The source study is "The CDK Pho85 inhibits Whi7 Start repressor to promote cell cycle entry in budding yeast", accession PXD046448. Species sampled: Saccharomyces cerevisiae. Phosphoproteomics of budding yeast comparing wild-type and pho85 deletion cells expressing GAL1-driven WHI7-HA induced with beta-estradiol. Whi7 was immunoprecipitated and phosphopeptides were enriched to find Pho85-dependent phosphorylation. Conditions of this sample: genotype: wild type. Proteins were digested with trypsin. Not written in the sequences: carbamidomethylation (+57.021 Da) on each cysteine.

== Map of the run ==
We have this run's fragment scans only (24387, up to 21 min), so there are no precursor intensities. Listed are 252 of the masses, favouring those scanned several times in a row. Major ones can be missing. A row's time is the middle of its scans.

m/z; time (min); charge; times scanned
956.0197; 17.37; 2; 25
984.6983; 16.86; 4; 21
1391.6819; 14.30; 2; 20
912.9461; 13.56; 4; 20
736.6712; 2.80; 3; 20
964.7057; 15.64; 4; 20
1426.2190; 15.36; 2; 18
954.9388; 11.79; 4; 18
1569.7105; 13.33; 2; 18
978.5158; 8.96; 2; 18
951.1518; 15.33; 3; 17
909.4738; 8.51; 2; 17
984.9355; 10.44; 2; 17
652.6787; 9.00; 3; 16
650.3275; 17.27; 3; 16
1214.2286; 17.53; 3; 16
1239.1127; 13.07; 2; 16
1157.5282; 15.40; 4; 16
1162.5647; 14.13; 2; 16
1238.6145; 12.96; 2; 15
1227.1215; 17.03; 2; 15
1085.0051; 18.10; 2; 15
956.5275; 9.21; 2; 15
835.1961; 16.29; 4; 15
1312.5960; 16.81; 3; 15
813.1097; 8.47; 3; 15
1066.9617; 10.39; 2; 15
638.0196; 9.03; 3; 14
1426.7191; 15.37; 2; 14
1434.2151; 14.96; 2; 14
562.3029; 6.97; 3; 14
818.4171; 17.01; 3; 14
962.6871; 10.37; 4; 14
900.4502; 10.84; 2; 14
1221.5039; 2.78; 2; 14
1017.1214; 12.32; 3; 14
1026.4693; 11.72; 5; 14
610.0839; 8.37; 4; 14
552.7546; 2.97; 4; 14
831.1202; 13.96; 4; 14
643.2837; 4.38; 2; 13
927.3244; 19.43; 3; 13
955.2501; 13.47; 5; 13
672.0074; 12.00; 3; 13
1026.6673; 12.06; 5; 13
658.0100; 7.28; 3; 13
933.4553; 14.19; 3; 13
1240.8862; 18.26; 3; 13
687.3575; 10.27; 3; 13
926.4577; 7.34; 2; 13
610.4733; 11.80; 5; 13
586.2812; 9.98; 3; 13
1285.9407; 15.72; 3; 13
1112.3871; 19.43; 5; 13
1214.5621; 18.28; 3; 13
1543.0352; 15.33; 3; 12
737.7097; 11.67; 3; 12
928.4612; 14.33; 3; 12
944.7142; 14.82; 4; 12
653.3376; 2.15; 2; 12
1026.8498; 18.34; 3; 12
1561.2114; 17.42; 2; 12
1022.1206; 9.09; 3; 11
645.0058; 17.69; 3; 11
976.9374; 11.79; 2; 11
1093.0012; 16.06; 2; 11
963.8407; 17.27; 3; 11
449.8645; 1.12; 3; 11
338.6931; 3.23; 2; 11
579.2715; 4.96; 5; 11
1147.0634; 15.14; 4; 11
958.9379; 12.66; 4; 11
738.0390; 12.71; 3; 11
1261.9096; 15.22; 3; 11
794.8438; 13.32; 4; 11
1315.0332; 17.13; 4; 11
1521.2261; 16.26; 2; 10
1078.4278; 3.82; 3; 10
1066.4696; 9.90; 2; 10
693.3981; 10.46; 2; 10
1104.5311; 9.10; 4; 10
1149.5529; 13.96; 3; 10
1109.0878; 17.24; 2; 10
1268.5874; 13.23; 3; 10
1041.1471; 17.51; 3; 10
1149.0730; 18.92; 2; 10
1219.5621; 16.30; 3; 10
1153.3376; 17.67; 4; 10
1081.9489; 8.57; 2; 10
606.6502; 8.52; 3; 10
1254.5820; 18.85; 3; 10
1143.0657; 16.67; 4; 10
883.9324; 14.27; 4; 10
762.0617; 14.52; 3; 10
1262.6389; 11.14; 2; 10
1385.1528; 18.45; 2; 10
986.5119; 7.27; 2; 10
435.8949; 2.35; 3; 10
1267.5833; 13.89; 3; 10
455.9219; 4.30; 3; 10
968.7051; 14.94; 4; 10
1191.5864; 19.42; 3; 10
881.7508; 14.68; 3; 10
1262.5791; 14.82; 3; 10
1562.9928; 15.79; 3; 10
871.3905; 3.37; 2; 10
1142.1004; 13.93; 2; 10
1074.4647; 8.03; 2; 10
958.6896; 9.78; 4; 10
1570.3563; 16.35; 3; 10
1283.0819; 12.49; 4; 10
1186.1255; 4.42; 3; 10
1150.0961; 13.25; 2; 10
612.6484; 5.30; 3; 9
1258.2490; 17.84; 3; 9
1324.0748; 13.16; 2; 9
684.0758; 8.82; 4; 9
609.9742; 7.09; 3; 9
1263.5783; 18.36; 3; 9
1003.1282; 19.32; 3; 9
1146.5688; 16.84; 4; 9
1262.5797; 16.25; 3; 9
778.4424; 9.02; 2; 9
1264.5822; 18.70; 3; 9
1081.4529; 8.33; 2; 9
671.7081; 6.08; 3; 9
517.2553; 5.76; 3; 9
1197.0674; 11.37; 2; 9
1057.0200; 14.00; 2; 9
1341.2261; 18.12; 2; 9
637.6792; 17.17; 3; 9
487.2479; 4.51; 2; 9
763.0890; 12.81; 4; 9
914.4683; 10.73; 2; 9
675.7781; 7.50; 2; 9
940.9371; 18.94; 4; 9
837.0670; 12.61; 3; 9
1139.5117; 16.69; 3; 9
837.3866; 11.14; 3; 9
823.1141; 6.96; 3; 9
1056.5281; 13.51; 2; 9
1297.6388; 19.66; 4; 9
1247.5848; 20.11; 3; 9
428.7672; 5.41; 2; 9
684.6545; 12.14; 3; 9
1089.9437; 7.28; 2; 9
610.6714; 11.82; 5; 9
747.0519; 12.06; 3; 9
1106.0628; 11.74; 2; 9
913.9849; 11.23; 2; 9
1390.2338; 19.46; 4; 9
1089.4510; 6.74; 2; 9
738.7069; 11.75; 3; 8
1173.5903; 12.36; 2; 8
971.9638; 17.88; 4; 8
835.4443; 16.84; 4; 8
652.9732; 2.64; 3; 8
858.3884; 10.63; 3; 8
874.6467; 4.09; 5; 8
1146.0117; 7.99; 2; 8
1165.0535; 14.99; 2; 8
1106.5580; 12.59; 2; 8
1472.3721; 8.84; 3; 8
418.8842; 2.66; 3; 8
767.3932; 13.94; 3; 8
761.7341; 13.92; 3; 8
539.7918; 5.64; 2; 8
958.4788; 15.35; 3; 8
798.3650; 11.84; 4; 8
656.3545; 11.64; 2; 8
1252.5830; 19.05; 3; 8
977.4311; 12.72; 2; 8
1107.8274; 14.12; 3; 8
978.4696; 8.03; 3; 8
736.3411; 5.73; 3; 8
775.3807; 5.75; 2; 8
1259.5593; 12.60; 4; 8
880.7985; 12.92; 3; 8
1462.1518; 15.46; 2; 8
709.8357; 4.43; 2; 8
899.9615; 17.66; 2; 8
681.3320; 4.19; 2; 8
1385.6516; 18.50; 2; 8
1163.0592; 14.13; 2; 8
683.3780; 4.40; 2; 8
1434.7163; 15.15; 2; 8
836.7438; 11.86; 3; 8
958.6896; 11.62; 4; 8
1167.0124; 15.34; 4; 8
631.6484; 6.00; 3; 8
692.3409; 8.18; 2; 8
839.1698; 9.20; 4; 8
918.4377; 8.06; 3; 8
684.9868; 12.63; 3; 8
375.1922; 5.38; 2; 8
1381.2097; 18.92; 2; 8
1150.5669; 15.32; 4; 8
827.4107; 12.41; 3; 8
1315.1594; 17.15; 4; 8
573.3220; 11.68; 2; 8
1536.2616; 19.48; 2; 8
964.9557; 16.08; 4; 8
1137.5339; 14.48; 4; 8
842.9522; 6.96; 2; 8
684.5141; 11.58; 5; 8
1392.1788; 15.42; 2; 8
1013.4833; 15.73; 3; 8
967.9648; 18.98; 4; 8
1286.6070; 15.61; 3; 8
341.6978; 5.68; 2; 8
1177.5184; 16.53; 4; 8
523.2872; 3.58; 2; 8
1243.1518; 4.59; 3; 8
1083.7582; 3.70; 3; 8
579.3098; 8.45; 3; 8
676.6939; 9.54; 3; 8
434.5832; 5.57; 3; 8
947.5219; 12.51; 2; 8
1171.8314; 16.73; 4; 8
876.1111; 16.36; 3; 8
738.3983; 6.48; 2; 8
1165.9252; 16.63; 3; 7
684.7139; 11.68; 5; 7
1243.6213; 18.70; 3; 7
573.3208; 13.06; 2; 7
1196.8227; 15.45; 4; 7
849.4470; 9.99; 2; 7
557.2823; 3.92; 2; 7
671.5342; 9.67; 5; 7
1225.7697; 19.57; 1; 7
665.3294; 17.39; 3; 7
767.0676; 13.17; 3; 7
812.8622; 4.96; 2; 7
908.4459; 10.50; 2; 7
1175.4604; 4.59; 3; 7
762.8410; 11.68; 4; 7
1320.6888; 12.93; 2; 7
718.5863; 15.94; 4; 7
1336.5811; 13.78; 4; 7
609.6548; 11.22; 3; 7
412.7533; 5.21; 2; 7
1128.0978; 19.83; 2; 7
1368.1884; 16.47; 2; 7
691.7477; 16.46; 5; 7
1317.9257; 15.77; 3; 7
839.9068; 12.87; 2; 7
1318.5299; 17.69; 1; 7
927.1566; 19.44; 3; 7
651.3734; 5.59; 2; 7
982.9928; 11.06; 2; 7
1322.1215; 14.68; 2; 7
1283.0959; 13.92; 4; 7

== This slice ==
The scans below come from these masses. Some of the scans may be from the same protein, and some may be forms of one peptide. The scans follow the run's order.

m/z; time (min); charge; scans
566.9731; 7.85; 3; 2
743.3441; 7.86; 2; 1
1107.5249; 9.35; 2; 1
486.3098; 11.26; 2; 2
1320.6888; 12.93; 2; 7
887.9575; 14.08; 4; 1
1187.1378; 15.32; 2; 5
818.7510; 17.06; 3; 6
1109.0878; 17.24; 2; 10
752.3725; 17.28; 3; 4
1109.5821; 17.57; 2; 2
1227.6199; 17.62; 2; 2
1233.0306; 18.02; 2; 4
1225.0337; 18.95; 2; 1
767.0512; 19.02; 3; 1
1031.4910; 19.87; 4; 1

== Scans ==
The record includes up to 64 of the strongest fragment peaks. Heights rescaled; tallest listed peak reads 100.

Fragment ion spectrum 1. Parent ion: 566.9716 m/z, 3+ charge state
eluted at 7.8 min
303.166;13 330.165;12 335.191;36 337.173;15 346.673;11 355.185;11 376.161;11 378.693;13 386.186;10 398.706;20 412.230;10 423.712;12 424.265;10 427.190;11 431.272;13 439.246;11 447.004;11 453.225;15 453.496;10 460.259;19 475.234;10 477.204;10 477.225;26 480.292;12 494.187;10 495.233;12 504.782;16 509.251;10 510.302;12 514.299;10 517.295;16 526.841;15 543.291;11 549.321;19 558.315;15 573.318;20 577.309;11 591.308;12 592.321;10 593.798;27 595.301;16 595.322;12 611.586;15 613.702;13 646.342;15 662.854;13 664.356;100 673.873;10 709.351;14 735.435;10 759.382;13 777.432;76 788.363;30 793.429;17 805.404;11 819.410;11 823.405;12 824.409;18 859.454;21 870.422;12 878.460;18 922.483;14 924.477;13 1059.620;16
Matches:
1. NDKHLTNVLDTISTK (prob. 0.99)
Protein: Regulatory protein SWI6 (SWI6, P09959)
Peak assignments: y3 335.19, y5 549.32, y6 664.36, y7 777.43, b4 495.23, b6 709.35, b6^2+ 355.19, b7 823.41, b8 922.48, y6-H2O 646.34, y12-NH3^2+ 662.85, b4-H2O 477.23, b6-NH3^2+ 346.67, b7-H2O 805.40, b8-NH3^2+ 453.23, int. LDT 330.17, int. KHLT 480.29

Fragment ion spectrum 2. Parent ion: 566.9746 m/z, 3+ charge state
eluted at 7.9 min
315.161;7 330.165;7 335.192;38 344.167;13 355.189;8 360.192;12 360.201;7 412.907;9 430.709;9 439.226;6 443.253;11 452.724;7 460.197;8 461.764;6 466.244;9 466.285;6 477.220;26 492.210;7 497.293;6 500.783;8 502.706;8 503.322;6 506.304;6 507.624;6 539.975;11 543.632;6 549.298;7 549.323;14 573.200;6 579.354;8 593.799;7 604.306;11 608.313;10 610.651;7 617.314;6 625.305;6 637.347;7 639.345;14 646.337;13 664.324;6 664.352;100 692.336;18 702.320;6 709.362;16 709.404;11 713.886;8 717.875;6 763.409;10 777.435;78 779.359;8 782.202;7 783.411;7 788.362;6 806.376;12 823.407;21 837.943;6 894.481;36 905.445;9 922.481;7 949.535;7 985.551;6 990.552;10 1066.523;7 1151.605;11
Same precursor as scan 1 and at about the same time. Shared peaks include scan 1's b6, b6^2+, b7, b8, y3, y5, y6 and y7.
Matches:
1. NDKHLTNVLDTISTK (prob. 0.99)
Protein: Regulatory protein SWI6 (SWI6, P09959)
Peak assignments: y3 335.19, y5 549.32, y6 664.35, y7 777.44, y9 990.55, b5 608.31, b6 709.36, b6^2+ 355.19, b7 823.41, b8 922.48, y6-H2O 646.34, b4-H2O 477.22, b6-NH3 692.34, b7-NH3 806.38, b8-NH3 905.45, b11-H2O^2+ 617.31, b13-NH3^2+ 717.88, a8 894.48, int. LDT 330.17, int. LDTI 443.25, int. HLTN 466.24

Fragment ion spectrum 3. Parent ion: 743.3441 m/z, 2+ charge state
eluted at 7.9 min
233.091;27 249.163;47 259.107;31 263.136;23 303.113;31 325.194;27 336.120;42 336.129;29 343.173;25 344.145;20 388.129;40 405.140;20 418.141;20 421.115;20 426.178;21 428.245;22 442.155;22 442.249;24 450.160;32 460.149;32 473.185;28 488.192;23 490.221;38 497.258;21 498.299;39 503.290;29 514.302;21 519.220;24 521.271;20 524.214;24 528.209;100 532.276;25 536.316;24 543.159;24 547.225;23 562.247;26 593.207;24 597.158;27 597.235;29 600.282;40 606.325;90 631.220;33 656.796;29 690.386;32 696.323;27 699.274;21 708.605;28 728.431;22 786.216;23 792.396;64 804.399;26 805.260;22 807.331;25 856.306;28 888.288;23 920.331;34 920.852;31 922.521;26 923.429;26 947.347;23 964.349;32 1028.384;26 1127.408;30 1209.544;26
Matches:
1. LYGDNMGESCLVK (prob. 0.90)
Protein: Regulatory protein SWI6 (SWI6, P09959)
Peak assignments: y5 606.33, y7 792.40, y8 923.43, b10 1127.41

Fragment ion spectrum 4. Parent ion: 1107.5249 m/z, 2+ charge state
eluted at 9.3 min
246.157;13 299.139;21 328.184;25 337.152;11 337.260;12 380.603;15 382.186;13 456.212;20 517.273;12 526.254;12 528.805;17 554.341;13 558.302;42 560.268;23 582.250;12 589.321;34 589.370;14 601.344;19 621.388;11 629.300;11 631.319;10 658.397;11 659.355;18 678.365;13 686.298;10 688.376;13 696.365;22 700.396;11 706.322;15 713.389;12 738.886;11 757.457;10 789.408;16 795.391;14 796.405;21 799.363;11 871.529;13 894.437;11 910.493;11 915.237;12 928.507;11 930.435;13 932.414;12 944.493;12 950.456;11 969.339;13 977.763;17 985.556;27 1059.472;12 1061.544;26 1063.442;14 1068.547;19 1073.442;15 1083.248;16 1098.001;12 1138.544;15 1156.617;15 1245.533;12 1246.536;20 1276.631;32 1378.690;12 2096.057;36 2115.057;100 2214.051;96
Matches:
1. LKIDTSVIDAESDS[Phospho]TPNTAR isolated at M+1 (prob. 0.45)
2. LKIDTSVIDAES[Phospho]DSTPNTAR isolated at M+1 (prob. 0.25)
3. LKIDTSVIDAESDST[Phospho]PNTAR isolated at M+1 (prob. 0.15)
Protein: Regulatory protein SWI6 (SWI6, P09959)
Peak assignments (top candidate): y2 246.16, y5 558.30, y6 659.36, b7 757.46, b9 985.56, b10^2+ 528.81, y9-H3PO4 930.44, y10-H3PO4 1059.47, y12-H3PO4 1245.53, b3-H2O 337.26, p-H2O^2+ 1098.00, y12-H3PO4 isotope 1246.54

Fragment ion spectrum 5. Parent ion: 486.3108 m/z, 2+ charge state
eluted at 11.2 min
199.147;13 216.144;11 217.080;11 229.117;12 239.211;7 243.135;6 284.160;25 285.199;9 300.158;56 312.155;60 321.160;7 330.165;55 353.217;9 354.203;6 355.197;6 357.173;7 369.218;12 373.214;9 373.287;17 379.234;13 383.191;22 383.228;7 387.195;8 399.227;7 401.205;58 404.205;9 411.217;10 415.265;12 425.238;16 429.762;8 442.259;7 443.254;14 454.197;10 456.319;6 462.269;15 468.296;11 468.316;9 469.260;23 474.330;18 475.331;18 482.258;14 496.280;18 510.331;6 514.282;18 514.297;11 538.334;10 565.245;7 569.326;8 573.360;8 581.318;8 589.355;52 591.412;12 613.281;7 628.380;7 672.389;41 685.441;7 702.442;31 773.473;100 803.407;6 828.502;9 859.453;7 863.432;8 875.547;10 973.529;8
Matches:
1. VVAIDTLLK (prob. 0.99)
Protein: Protein SRL3 (SRL3, P36167)
Peak assignments: y3 373.29, y4 474.33, y5 589.36, y6 702.44, y7 773.47, b2 199.15, y4-H2O 456.32, b6-H2O 581.32, int. AID 300.16, int. IDT-H2O 312.16, int. IDT 330.17, int. VAID 399.23, int. AIDT 401.21, int. IDTL 443.25

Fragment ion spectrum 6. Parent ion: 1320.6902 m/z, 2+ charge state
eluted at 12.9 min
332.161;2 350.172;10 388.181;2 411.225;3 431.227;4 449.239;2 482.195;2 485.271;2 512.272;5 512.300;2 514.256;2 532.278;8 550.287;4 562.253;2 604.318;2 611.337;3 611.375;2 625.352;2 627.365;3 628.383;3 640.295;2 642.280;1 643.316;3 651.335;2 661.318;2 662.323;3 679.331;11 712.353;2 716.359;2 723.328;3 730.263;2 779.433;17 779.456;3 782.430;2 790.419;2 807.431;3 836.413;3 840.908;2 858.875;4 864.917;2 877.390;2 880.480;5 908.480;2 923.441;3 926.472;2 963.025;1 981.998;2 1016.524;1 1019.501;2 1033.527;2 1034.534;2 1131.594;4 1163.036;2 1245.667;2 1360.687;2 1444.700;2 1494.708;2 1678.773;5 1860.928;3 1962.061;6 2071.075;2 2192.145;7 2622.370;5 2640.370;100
Matches:
1. TFTVTEKPEVIDASELTPAVTTYK (prob. 0.99)
Protein: Immunoglobulin G-binding protein G (spg, P06654, Streptococcus sp.), a common contaminant
Peak assignments: y3 411.23, y4 512.27, y5 611.34, y7 779.43, y8 880.48, y18 1962.06, y20 2192.15, b3 350.17, b4 449.24, b5 550.29, b6 679.33, b7 807.43, b9 1033.53, b11 1245.67, b12 1360.69, b13^2+ 716.36, y17-H2O^2+ 908.48, b3-H2O 332.16, b4-H2O 431.23, b5-H2O 532.28, b6-H2O 661.32, a6 651.34, p 2640.37, b9 isotope 1034.53

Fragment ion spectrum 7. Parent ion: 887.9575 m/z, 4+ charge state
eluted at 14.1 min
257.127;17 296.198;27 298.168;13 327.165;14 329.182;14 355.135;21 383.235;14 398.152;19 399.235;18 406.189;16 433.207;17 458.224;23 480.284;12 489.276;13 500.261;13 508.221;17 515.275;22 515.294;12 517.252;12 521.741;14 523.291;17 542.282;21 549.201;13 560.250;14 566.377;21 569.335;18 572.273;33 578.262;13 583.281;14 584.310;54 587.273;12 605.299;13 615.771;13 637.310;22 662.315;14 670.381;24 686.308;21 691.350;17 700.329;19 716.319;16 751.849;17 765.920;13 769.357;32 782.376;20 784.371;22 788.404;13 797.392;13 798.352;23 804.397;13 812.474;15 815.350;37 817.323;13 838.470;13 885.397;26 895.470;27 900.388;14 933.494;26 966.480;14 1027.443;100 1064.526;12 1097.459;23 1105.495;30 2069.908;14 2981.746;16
Matches:
1. DAEKQQDETAATTITVIKPTLETMETVKEEAK (prob. 0.60)
2. none of these (prob. 0.40)
Protein: General transcriptional corepressor CYC8 (CYC8, P14922), if the peptide is right
Peak assignments: y8 933.49, y9 1064.53, y10^2+ 583.28, b5 572.27, b6 700.33, b7 815.35, b14^2+ 751.85, y3-H2O 329.18, y4-H2O 458.22, b9-H2O 1027.44, b13-H2O^2+ 686.31, int. PTLET 542.28

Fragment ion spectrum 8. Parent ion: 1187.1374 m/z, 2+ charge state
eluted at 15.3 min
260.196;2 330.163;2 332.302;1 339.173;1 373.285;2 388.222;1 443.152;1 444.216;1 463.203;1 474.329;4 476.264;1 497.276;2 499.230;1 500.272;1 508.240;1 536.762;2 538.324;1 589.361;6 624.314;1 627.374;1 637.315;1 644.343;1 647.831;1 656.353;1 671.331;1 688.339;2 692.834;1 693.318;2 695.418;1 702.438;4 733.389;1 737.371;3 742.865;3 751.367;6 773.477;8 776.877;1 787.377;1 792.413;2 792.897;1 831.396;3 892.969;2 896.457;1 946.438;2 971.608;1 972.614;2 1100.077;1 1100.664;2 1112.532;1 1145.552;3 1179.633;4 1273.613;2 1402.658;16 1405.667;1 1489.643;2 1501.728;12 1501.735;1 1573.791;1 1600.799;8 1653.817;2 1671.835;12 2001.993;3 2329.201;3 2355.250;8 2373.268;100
Relative to scan 5, the neutral mass is about 1401.65 Da heavier. Recurring here: that scan's y3, y4, y5, y6 and y7. Shifted by that mass: scan 5's b2 to 1600.80 (b14 here).
Matches:
1. RTQSTQENSLQEVVAIDTLLK (prob. 0.99)
Protein: Protein SRL3 (SRL3, P36167)
Peak assignments: y2 260.20, y3 373.29, y4 474.33, y5 589.36, y6 702.44, y7 773.48, y9 971.61, y10 1100.66, b7 831.40, b10 1145.55, b11 1273.61, b11^2+ 637.32, b12 1402.66, b13 1501.73, b13^2+ 751.37, b14 1600.80, b15 1671.84, b16^2+ 892.97, y20-H2O^2+ 1100.08, b12-H2O^2+ 692.83, b12-NH3^2+ 693.32, b13-NH3^2+ 742.87, b15-H2O 1653.82, p 2373.27

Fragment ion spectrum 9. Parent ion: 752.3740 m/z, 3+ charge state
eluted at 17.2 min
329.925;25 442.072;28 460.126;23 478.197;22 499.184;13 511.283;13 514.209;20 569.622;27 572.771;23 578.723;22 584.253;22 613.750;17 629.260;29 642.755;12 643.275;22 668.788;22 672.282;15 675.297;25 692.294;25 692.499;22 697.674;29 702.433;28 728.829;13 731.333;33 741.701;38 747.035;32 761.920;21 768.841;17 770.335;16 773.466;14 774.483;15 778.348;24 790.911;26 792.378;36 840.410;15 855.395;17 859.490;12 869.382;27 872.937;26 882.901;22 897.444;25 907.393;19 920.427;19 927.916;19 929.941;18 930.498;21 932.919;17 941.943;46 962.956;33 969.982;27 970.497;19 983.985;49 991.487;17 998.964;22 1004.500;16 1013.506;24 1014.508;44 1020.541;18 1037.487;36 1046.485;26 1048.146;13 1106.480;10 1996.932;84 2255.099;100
Matches:
1. TQSTQENSLQEVVAIDTLLK + a calcium ion in place of two protons (+37.947 Da) (site open) (prob. 0.30)
2. none of these (prob. 0.70)
Protein: Protein SRL3 (SRL3, P36167), if the peptide is right
Peak assignments: y6 702.43, y7 773.47, y14^2+ 790.91, y17^2+ 969.98, y18^2+ 1013.51, b6 675.30, y18-H2O^2+ 1004.50, p 2255.10

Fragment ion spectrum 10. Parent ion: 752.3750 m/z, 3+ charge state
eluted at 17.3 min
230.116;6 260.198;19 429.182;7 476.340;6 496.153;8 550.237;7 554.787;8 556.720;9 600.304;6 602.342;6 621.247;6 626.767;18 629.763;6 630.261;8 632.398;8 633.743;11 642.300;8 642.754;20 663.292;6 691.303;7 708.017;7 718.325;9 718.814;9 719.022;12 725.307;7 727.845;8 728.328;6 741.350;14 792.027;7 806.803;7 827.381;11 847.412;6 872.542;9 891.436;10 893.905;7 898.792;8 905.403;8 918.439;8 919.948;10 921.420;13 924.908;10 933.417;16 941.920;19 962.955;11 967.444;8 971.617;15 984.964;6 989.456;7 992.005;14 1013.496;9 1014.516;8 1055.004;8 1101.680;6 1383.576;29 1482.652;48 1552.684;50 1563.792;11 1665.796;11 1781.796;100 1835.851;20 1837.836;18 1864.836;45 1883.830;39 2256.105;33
Matches:
1. TQSTQENSLQEVVAIDTLLK with a calcium ion in place of two protons (+37.947 Da); the site is not settled (prob. 0.40)
2. none of these (prob. 0.60)
Protein: Protein SRL3 (SRL3, P36167), if the peptide is right
Peak assignments: y2 260.20, y8 872.54, y9 971.62, y18^2+ 1013.50, b2 230.12, b9 989.46, b12 1383.58, b13 1482.65, b16 1781.80, y14-NH3 1563.79, b17-H2O 1864.84

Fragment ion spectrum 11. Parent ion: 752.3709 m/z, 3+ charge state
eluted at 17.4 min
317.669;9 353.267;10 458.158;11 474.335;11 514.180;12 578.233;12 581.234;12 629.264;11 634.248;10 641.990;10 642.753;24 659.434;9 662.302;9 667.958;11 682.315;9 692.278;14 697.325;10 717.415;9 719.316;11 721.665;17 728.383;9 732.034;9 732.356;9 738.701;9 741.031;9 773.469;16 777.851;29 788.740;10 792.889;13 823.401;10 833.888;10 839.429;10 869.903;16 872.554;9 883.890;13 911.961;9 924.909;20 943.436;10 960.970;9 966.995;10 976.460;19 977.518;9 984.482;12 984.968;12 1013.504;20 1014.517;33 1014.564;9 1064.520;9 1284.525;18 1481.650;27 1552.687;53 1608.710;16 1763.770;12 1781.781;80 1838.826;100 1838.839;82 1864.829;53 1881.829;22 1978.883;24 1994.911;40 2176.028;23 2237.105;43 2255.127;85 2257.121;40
Matches:
1. TQSTQENSLQEVVAIDTLLK plus a calcium ion in place of two protons (+37.947 Da), site not determined (prob. 0.25)
2. none of these (prob. 0.75)
Protein: Protein SRL3 (SRL3, P36167), if the peptide is right
Peak assignments: y4 474.34, y7 773.47, y8 872.55, y18^2+ 1013.50, b11 1284.53, b16 1781.78, y17-H2O^2+ 960.97, b16-H2O 1763.77, b17-H2O 1864.83, b18-NH3 1978.88, p 2255.13

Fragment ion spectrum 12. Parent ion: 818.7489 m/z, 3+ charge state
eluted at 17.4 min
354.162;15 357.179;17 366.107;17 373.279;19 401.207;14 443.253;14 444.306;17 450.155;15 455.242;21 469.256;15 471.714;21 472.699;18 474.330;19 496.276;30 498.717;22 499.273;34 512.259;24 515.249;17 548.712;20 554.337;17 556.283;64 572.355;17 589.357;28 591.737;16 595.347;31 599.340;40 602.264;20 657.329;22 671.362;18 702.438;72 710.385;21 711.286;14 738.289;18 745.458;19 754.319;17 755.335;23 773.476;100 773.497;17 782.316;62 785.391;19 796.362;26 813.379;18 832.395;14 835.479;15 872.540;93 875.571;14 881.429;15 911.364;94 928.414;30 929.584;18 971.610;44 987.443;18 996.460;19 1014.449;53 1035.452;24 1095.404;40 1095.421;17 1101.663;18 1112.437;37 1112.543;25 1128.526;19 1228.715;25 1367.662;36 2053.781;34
Matches:
1. RT[Phospho]QSTQENSLQEVVAIDTLLK isolated at M+1 (prob. 0.40)
2. RTQS[Phospho]TQENSLQEVVAIDTLLK isolated at M+1 (prob. 0.35)
3. RTQST[Phospho]QENSLQEVVAIDTLLK isolated at M+1 (prob. 0.20)
Protein: Protein SRL3 (SRL3, P36167)
Peak assignments (top candidate): y3 373.28, y4 474.33, y5 589.36, y6 702.44, y7 773.48, y8 872.54, y9 971.61, y11 1228.72, b6 782.32, b7 911.36, b9 1112.44, b4-H3PO4 455.24, b5-H3PO4 556.28, b7-H3PO4 813.38, b9-H3PO4 1014.45, b9-NH3 1095.40, a6 754.32, int. QEV 357.18

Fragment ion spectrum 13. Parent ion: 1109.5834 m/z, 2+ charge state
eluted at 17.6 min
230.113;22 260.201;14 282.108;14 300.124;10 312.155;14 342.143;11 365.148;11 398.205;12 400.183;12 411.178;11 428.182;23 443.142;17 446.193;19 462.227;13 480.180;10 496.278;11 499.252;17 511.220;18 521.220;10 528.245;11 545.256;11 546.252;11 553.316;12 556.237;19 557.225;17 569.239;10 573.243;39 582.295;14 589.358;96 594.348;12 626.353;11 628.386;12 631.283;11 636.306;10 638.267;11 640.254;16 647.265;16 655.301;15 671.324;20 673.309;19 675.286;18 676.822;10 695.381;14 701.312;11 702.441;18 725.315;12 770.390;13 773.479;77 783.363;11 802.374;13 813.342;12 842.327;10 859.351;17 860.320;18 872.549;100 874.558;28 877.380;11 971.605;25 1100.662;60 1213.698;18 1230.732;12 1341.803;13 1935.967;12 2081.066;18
Matches:
1. TQSTQENSLQEVVAIDTLLK isolated at M+1 (prob. 0.55)
2. TQSTQEN[Deamidated]SLQEVVAIDTLLK (prob. 0.30)
3. none of these (prob. 0.15)
Protein: Protein SRL3 (SRL3, P36167)
Peak assignments (top candidate): y2 260.20, y5 589.36, y6 702.44, y7 773.48, y8 872.55, y9 971.61, y10 1100.66, y12 1341.80, b2 230.11, b5 546.25, b3-NH3 300.12, b4-H2O 400.18, b5-H2O 528.25, b8-NH3 859.35

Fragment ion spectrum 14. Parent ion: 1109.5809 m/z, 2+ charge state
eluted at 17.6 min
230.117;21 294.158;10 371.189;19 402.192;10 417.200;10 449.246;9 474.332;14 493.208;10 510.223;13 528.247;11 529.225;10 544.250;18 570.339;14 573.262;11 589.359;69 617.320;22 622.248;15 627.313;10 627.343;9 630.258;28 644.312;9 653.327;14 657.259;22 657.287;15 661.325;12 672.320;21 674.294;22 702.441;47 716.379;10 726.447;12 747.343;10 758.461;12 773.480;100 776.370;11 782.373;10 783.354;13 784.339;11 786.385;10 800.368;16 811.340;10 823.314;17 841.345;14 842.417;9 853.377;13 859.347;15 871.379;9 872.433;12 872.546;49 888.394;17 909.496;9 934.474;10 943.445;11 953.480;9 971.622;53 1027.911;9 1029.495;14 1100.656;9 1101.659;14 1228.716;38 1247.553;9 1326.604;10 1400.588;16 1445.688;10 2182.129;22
Compared with scan 8, this peptide measures about 155.11 Da lighter. Recurring here: scan 8's y4, y5, y6, y7, y9 and y10. Shifted by that mass: that scan's b12 to 1247.55 (b11 here), b14 to 1445.69 (b13 here).
Matches:
1. TQSTQEN[Deamidated]SLQEVVAIDTLLK (prob. 0.85)
2. none of these (prob. 0.15)
Protein: Protein SRL3 (SRL3, P36167)
Peak assignments: y4 474.33, y5 589.36, y6 702.44, y7 773.48, y8 872.55, y9 971.62, y10 1100.66, y11 1228.72, b2 230.12, b11 1247.55, b13 1445.69, b5-H2O 528.25, b5-NH3 529.23, b6-H2O 657.29, b8-H2O 859.35

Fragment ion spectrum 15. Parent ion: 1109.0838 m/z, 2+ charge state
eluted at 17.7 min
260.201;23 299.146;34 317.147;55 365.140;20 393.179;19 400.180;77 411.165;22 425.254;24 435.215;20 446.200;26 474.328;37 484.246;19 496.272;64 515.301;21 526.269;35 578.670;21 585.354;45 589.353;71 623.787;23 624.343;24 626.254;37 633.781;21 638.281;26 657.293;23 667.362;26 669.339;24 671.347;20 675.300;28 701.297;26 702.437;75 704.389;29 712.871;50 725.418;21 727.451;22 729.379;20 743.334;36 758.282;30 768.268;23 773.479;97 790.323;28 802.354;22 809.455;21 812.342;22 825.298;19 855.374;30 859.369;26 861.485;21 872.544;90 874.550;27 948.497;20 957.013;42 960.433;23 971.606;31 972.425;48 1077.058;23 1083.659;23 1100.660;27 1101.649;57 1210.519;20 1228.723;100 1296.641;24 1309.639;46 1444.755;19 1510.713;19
Compared with scan 14, this peptide measures about 0.99 Da lighter. Recurring here: that scan's y4, y5, y6, y7, y8, y9, y10 and y11.
Matches:
1. TQSTQENSLQEVVAIDTLLK (prob. 0.99)
Protein: Protein SRL3 (SRL3, P36167)
Peak assignments: y2 260.20, y4 474.33, y5 589.35, y6 702.44, y7 773.48, y8 872.54, y9 971.61, y10 1100.66, y11 1228.72, b3 317.15, b6 675.30, b4-H2O 400.18, b6-H2O 657.29, b9-NH3 972.43

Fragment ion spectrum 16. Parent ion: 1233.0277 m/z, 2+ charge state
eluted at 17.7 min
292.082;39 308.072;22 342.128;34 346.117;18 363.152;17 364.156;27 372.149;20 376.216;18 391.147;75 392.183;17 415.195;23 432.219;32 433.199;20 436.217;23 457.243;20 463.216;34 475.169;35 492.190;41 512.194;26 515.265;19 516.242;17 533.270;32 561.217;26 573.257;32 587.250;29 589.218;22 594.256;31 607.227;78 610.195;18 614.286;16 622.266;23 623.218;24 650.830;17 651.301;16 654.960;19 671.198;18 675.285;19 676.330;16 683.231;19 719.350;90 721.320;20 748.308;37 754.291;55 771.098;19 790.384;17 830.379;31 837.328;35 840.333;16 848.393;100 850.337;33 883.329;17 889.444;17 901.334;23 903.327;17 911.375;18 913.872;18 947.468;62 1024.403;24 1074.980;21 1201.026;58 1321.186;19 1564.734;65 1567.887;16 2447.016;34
Matches:
1. CMVTDFM[Oxidation]PEDIYVEWTNNGK (prob. 0.99)
Peak assignments: y4 432.22, y5 533.27, y6 719.35, y7 848.39, y8 947.47, y13 1564.73, b2 292.08, b3 391.15, b4 492.19, b5 607.23, b6 754.29, b7 901.33, y4-NH3 415.20, y5-H2O 515.27, y5-NH3 516.24, y7-H2O 830.38, b5-H2O 589.22, b7-CH4SO 837.33, b7-H2O 883.33, a3 363.15, p-CH4SO^2+ 1201.03, int. PED 342.13, int. DIY 392.18

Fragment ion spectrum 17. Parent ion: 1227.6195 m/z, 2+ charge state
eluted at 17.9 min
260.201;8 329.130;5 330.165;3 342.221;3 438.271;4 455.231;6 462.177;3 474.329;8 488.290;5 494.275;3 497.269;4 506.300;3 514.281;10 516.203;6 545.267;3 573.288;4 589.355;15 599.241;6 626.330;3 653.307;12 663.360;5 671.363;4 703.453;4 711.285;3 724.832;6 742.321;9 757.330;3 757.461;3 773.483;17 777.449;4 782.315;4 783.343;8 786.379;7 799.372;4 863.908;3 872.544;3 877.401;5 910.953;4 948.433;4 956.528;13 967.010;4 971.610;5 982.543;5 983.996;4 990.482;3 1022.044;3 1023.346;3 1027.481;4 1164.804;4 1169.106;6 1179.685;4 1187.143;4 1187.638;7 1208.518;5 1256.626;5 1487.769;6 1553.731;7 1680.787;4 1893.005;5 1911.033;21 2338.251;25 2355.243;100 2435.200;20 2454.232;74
Matches:
1. RTQS[Phospho]TQENSLQEVVAIDTLLK isolated at M+1 (prob. 0.35)
2. RT[Phospho]QSTQENSLQEVVAIDTLLK isolated at M+1 (prob. 0.30)
3. RTQST[Phospho]QENSLQEVVAIDTLLK isolated at M+1 (prob. 0.10)
4. none of these (prob. 0.25)
Protein: Protein SRL3 (SRL3, P36167), if the peptide is right
Peak assignments (top candidate): y2 260.20, y4 474.33, y5 589.36, y7 773.48, y8 872.54, y9 971.61, b6 782.32, b14 1680.79, b4-H3PO4 455.23, b10-NH3 1208.52

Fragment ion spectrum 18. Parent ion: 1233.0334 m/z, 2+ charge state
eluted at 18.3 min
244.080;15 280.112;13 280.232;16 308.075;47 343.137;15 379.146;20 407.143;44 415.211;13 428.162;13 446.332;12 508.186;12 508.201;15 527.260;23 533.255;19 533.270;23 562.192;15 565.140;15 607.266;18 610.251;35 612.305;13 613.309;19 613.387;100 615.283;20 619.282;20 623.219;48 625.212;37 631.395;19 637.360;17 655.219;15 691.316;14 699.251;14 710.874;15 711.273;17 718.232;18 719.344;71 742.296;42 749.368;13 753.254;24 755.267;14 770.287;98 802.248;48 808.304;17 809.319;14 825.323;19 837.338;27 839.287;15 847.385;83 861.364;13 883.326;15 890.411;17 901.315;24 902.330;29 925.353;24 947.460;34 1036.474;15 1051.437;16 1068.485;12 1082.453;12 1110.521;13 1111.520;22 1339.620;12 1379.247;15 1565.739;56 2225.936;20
The same precursor as scan 16. A modification may sit on another residue here, which would move the fragments between the two sites. Shared peaks include scan 16's b7, y5, y6 and y8.
Matches:
1. CM[Oxidation]VTDFMPEDIYVEWTNNGK (prob. 0.99)
Peak assignments: y5 533.27, y6 719.34, y8 947.46, y9 1110.52, y10^2+ 612.31, b2 308.08, b3 407.14, b4 508.19, b5 623.22, b6 770.29, b7 901.32, b7-H2O 883.33, a3 379.15, a6 742.30

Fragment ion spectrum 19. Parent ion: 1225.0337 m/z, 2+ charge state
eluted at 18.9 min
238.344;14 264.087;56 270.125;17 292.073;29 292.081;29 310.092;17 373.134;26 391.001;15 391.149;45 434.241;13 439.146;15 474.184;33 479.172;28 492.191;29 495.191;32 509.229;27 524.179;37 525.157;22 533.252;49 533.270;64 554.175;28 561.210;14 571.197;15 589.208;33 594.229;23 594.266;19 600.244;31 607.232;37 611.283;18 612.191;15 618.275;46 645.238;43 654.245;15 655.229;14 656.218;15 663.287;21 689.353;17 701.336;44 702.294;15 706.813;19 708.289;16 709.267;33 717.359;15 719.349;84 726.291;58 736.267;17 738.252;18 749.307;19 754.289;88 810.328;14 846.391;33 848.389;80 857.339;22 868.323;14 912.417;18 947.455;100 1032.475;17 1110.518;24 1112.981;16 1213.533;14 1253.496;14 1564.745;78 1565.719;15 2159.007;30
Against scan 16, the neutral mass is about 15.99 Da lighter. The peaks in common include that scan's b4, b5, b6, y5, y6, y7, y8 and y13.
Matches:
1. CMVTDFMPEDIYVEWTNNGK (prob. 0.99)
Peak assignments: y5 533.27, y6 719.35, y7 848.39, y8 947.46, y9 1110.52, y13 1564.75, b2 292.08, b3 391.15, b4 492.19, b5 607.23, b6 754.29, y6-H2O 701.34, b3-H2O 373.13, b4-H2O 474.18, b5-H2O 589.21, b6-H2O 736.27, a2 264.09, int. TDFM 495.19, int. PEDIY 618.28

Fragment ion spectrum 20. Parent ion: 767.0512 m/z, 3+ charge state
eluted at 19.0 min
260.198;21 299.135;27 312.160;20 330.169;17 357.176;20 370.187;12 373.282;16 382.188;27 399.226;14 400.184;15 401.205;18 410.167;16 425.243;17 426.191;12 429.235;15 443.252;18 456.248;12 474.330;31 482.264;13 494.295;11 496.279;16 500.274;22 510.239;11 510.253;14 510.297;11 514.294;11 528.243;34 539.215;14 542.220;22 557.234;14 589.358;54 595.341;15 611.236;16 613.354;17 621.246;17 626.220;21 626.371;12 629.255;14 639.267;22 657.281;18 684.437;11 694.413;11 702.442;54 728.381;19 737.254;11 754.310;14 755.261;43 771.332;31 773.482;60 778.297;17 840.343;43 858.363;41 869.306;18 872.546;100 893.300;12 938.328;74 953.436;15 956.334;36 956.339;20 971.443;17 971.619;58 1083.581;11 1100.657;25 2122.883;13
Matches:
1. T[Phospho]QSTQENSLQEVVAIDTLLK isolated at M+2 (prob. 0.75)
2. TQS[Phospho]TQENSLQEVVAIDTLLK isolated at M+2 (prob. 0.15)
3. TQST[Phospho]QENSLQEVVAIDTLLK isolated at M+2 (prob. 0.05)
Protein: Protein SRL3 (SRL3, P36167)
Peak assignments (top candidate): y2 260.20, y3 373.28, y4 474.33, y5 589.36, y6 702.44, y7 773.48, y8 872.55, y9 971.62, y10 1100.66, b5 626.22, b6 755.26, b7 869.31, b8 956.33, y6-H2O 684.44, b3-H3PO4 299.14, b4-H3PO4 400.18, b5-H3PO4 528.24, b6-H3PO4 657.28, b6-H2O 737.25, b7-H3PO4 771.33, b8-H3PO4 858.36, b8-H2O 938.33, b9-H3PO4 971.44, int. IDT 330.17, int. QEV 357.18, int. EVVA 399.23, int. AIDT 401.21, int. IDTL 443.25, int. QEVV 456.25

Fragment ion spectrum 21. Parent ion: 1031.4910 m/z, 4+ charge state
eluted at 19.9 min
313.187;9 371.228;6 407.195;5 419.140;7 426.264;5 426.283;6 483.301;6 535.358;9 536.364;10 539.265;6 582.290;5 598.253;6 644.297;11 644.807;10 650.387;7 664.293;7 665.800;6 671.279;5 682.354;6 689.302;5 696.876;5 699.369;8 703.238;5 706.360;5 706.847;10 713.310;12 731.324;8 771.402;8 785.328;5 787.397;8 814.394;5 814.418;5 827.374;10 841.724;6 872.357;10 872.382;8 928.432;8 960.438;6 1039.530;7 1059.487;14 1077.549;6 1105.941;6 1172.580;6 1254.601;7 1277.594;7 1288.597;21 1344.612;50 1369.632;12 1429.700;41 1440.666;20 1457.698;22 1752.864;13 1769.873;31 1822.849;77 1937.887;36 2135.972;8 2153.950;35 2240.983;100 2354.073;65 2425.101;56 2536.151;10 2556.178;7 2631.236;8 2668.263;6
Matches:
1. IDENKVDNMLDGLLQAISSEDPQDIDTDEMQDFLKK (prob. 0.99)
Protein: Regulatory protein SWI6 (SWI6, P09959)
Peak assignments: y4 535.36, y5 650.39, y10 1254.60, y11 1369.63, y15 1822.85, y16 1937.89, y18 2153.95, y19 2240.98, y20 2354.07, y21 2425.10, b6 699.37, b7 814.39, b8 928.43, b9 1059.49, b11^2+ 644.30, b12 1344.61, b13 1457.70, b16 1769.87, y16-H2O^2+ 960.44, y22-NH3 2536.15, b5-H2O 582.29, b12-NH3^2+ 664.29, b13-NH3 1440.67, b16-NH3 1752.86, a13 1429.70, int. LQA 313.19, int. SSED 419.14

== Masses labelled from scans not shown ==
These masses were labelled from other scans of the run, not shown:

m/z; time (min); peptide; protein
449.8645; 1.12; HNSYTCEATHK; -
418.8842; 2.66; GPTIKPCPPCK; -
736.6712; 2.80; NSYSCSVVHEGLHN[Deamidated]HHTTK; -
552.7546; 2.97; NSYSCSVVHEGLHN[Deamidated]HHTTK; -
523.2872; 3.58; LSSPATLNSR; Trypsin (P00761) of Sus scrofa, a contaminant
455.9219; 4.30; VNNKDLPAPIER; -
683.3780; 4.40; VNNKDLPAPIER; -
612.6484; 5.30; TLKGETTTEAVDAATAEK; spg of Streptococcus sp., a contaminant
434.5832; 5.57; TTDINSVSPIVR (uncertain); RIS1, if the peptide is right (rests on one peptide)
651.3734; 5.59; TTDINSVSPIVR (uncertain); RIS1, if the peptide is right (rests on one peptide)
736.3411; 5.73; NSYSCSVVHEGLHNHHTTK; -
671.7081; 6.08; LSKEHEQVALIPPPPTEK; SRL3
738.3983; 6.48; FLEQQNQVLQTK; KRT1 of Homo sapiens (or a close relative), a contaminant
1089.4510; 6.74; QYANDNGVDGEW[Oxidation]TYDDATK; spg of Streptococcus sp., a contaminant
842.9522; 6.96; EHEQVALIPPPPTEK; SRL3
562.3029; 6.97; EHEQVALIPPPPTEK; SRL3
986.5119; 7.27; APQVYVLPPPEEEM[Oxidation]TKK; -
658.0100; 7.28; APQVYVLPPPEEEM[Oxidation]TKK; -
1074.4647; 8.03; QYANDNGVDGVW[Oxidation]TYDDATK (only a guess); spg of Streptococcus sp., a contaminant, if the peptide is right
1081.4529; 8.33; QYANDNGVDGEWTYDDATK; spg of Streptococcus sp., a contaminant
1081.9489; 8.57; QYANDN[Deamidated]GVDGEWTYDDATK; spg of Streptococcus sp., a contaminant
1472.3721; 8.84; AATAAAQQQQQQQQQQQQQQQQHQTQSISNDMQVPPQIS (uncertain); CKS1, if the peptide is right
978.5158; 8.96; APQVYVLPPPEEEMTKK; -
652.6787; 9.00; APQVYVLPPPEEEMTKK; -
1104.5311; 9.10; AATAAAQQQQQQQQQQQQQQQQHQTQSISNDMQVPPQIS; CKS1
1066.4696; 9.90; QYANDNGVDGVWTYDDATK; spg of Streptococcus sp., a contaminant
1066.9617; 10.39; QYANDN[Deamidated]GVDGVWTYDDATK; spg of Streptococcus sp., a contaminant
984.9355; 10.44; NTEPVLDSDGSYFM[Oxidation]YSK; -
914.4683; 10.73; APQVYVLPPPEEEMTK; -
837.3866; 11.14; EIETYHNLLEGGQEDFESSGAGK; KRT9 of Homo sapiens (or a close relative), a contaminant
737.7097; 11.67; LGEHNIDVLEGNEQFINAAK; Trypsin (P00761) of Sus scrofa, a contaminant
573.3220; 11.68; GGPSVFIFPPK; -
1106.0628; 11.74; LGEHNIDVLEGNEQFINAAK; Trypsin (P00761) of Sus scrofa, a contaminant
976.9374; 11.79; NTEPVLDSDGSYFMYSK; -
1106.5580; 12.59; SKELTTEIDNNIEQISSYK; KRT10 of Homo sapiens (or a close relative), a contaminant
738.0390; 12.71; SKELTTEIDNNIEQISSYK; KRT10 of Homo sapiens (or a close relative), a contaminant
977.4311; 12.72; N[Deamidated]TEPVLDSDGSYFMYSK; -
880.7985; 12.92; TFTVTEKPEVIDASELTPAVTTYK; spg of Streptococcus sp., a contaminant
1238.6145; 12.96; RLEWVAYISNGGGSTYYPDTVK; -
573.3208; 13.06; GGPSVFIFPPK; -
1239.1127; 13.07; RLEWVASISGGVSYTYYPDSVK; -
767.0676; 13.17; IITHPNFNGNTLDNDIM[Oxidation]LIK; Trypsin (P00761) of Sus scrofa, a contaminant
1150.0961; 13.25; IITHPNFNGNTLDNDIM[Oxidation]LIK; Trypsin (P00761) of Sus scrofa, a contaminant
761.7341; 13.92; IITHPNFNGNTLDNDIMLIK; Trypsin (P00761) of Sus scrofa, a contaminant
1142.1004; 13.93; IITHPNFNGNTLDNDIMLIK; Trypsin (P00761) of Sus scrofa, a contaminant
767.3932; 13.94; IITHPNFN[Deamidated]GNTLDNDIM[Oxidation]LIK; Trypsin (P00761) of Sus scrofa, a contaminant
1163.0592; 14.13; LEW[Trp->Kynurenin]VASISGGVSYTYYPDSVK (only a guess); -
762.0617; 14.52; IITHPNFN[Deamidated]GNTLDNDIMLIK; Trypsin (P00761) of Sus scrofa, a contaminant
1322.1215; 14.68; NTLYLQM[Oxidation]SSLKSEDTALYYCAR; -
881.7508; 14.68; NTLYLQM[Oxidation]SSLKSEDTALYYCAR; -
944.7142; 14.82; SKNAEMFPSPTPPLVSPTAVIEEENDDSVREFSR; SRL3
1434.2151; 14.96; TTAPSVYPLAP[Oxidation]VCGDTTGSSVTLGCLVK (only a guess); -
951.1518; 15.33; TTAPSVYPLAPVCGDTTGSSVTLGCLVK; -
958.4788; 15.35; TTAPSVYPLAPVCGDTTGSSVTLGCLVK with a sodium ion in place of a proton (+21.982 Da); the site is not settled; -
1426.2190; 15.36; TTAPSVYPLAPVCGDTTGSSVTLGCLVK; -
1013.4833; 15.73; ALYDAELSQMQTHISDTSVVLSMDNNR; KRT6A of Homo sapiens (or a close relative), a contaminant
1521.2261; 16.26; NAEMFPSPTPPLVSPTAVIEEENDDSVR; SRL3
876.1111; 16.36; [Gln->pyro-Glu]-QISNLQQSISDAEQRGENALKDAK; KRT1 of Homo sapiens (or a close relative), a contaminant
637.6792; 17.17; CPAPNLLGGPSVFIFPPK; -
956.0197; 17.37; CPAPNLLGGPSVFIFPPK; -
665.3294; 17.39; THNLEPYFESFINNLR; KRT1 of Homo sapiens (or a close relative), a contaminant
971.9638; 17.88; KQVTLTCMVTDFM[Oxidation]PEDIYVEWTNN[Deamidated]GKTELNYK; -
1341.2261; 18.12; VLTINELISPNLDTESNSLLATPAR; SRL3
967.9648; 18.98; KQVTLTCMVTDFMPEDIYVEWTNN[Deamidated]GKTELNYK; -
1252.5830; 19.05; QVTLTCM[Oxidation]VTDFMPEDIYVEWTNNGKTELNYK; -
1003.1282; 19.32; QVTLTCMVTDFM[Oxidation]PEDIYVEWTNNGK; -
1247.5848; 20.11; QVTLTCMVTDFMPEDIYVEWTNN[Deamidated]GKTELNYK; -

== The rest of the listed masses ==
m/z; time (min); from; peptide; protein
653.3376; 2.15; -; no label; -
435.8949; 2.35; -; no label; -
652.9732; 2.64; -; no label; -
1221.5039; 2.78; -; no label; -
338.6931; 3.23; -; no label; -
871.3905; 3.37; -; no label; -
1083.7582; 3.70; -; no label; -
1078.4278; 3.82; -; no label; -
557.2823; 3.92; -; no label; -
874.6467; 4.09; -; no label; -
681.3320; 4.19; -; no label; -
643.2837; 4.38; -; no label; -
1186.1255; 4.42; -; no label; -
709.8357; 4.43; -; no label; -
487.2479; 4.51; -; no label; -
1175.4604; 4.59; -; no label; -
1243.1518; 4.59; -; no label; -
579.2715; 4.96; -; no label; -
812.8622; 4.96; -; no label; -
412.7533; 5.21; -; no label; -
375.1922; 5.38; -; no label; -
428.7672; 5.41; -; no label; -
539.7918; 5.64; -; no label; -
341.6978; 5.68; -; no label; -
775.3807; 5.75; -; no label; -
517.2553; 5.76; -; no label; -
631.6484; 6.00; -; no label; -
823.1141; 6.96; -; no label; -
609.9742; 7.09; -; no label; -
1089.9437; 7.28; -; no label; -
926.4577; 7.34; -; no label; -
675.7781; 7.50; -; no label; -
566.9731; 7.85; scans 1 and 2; NDKHLTNVLDTISTK; SWI6
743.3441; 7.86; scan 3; LYGDNMGESCLVK; SWI6
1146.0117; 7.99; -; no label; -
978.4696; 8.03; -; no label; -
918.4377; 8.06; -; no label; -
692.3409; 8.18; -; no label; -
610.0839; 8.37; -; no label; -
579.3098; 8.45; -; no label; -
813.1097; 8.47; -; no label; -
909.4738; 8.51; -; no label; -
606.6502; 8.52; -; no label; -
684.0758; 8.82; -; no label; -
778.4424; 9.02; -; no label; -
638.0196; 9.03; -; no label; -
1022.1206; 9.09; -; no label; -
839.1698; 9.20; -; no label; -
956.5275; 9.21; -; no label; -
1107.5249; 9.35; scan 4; LKIDTSVIDAESDS[Phospho]TPNTAR isolated at M+1 (site uncertain); SWI6
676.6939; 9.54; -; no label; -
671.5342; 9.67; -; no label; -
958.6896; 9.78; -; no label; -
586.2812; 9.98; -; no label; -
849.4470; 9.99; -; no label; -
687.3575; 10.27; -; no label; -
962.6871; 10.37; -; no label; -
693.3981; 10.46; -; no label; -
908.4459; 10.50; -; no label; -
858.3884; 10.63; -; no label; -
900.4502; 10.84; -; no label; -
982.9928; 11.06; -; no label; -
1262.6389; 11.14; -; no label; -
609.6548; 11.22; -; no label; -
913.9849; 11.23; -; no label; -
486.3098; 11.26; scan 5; VVAIDTLLK; SRL3
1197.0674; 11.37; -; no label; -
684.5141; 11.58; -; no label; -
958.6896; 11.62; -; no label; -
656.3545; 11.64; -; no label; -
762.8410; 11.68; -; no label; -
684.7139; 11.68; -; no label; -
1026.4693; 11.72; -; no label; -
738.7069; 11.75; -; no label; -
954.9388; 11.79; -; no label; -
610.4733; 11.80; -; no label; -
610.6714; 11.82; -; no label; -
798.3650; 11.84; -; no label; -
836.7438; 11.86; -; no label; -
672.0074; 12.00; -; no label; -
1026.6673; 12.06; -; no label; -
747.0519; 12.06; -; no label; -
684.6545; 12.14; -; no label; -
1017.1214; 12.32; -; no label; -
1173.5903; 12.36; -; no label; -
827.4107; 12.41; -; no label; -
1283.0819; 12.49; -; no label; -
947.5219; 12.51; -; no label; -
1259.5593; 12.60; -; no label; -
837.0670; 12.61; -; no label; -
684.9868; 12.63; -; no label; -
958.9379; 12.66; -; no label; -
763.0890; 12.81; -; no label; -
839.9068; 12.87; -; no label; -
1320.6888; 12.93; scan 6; TFTVTEKPEVIDASELTPAVTTYK; spg of Streptococcus sp., a contaminant
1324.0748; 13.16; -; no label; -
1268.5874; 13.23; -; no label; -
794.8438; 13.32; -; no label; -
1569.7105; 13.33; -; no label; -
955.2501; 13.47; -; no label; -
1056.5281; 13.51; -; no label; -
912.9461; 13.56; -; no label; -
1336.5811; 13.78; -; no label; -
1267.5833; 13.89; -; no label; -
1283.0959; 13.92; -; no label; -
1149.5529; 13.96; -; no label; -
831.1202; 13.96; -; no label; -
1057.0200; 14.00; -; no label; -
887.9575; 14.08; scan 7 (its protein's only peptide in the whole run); DAEKQQDETAATTITVIKPTLETMETVKEEAK (uncertain); CYC8, if the peptide is right (rests on one peptide)
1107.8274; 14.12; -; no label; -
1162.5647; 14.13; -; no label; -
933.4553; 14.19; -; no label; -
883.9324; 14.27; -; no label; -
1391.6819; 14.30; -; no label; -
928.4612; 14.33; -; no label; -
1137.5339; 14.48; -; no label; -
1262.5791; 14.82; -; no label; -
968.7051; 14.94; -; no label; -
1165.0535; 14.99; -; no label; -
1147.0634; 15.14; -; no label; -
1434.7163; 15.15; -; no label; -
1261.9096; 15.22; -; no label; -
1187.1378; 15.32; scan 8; RTQSTQENSLQEVVAIDTLLK; SRL3
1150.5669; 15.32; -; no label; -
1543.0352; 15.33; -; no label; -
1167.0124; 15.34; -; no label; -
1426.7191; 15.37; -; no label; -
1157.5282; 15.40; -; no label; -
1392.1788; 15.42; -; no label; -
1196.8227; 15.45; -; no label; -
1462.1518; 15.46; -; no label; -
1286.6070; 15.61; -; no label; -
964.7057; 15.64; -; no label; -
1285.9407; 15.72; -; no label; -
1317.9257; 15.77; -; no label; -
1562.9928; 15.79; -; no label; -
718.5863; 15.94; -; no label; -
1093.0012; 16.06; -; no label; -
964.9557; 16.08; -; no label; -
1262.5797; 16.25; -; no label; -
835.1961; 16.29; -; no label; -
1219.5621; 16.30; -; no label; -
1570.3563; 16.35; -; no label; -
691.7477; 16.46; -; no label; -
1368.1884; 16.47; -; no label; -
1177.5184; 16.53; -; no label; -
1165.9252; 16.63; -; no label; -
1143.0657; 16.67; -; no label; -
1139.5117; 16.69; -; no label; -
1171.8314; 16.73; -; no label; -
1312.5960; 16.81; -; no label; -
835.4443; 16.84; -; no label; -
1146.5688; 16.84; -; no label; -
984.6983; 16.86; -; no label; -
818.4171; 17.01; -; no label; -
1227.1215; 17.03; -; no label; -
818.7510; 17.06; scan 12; RT[Phospho]QSTQENSLQEVVAIDTLLK isolated at M+1 (site uncertain); SRL3
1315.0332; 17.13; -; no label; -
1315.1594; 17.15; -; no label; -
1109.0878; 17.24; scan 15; TQSTQENSLQEVVAIDTLLK; SRL3
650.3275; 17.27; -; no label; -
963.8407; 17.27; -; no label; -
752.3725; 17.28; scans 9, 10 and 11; TQSTQENSLQEVVAIDTLLK with a calcium ion in place of two protons (+37.947 Da) (unlocalised) (only a guess); SRL3, if the peptide is right
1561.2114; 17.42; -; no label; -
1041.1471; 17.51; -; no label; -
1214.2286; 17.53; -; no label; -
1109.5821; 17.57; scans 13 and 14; TQSTQEN[Deamidated]SLQEVVAIDTLLK; SRL3
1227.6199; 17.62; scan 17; RTQS[Phospho]TQENSLQEVVAIDTLLK isolated at M+1 (only a guess); SRL3, if the peptide is right
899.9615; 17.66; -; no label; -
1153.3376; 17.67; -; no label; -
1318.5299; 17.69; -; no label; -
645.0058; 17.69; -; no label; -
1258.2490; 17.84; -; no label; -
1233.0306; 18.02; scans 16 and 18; CMVTDFM[Oxidation]PEDIYVEWTNNGK; -
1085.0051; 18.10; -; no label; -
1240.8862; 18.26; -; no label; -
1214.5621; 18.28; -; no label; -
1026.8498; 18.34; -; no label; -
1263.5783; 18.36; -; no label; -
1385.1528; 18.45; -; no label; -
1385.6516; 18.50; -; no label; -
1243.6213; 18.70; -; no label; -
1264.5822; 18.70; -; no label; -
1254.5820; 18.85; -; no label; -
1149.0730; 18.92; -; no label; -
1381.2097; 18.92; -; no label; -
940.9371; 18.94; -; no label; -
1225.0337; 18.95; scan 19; CMVTDFMPEDIYVEWTNNGK; -
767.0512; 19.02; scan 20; T[Phospho]QSTQENSLQEVVAIDTLLK isolated at M+2 (site uncertain); SRL3
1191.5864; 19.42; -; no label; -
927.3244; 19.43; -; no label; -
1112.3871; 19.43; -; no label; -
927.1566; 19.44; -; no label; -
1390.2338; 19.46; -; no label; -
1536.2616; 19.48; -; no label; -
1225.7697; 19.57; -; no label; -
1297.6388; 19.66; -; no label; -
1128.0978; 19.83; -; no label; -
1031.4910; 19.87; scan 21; IDENKVDNMLDGLLQAISSEDPQDIDTDEMQDFLKK; SWI6

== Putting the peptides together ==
- Scans 1, 2, 3, 4 and 21: 4 peptides of Regulatory protein SWI6 (SWI6, P09959). These scans cover residues 165-184, 345-357, 733-747 and 765-800 of its 803 residues.
- Scans 5, 8, 12, 13, 14, 15 and 20: 3 peptides of Protein SRL3 (SRL3, P36167). These scans cover residues 221-241 of its 246 residues. Scans 9, 10, 11 and 17 may belong here too.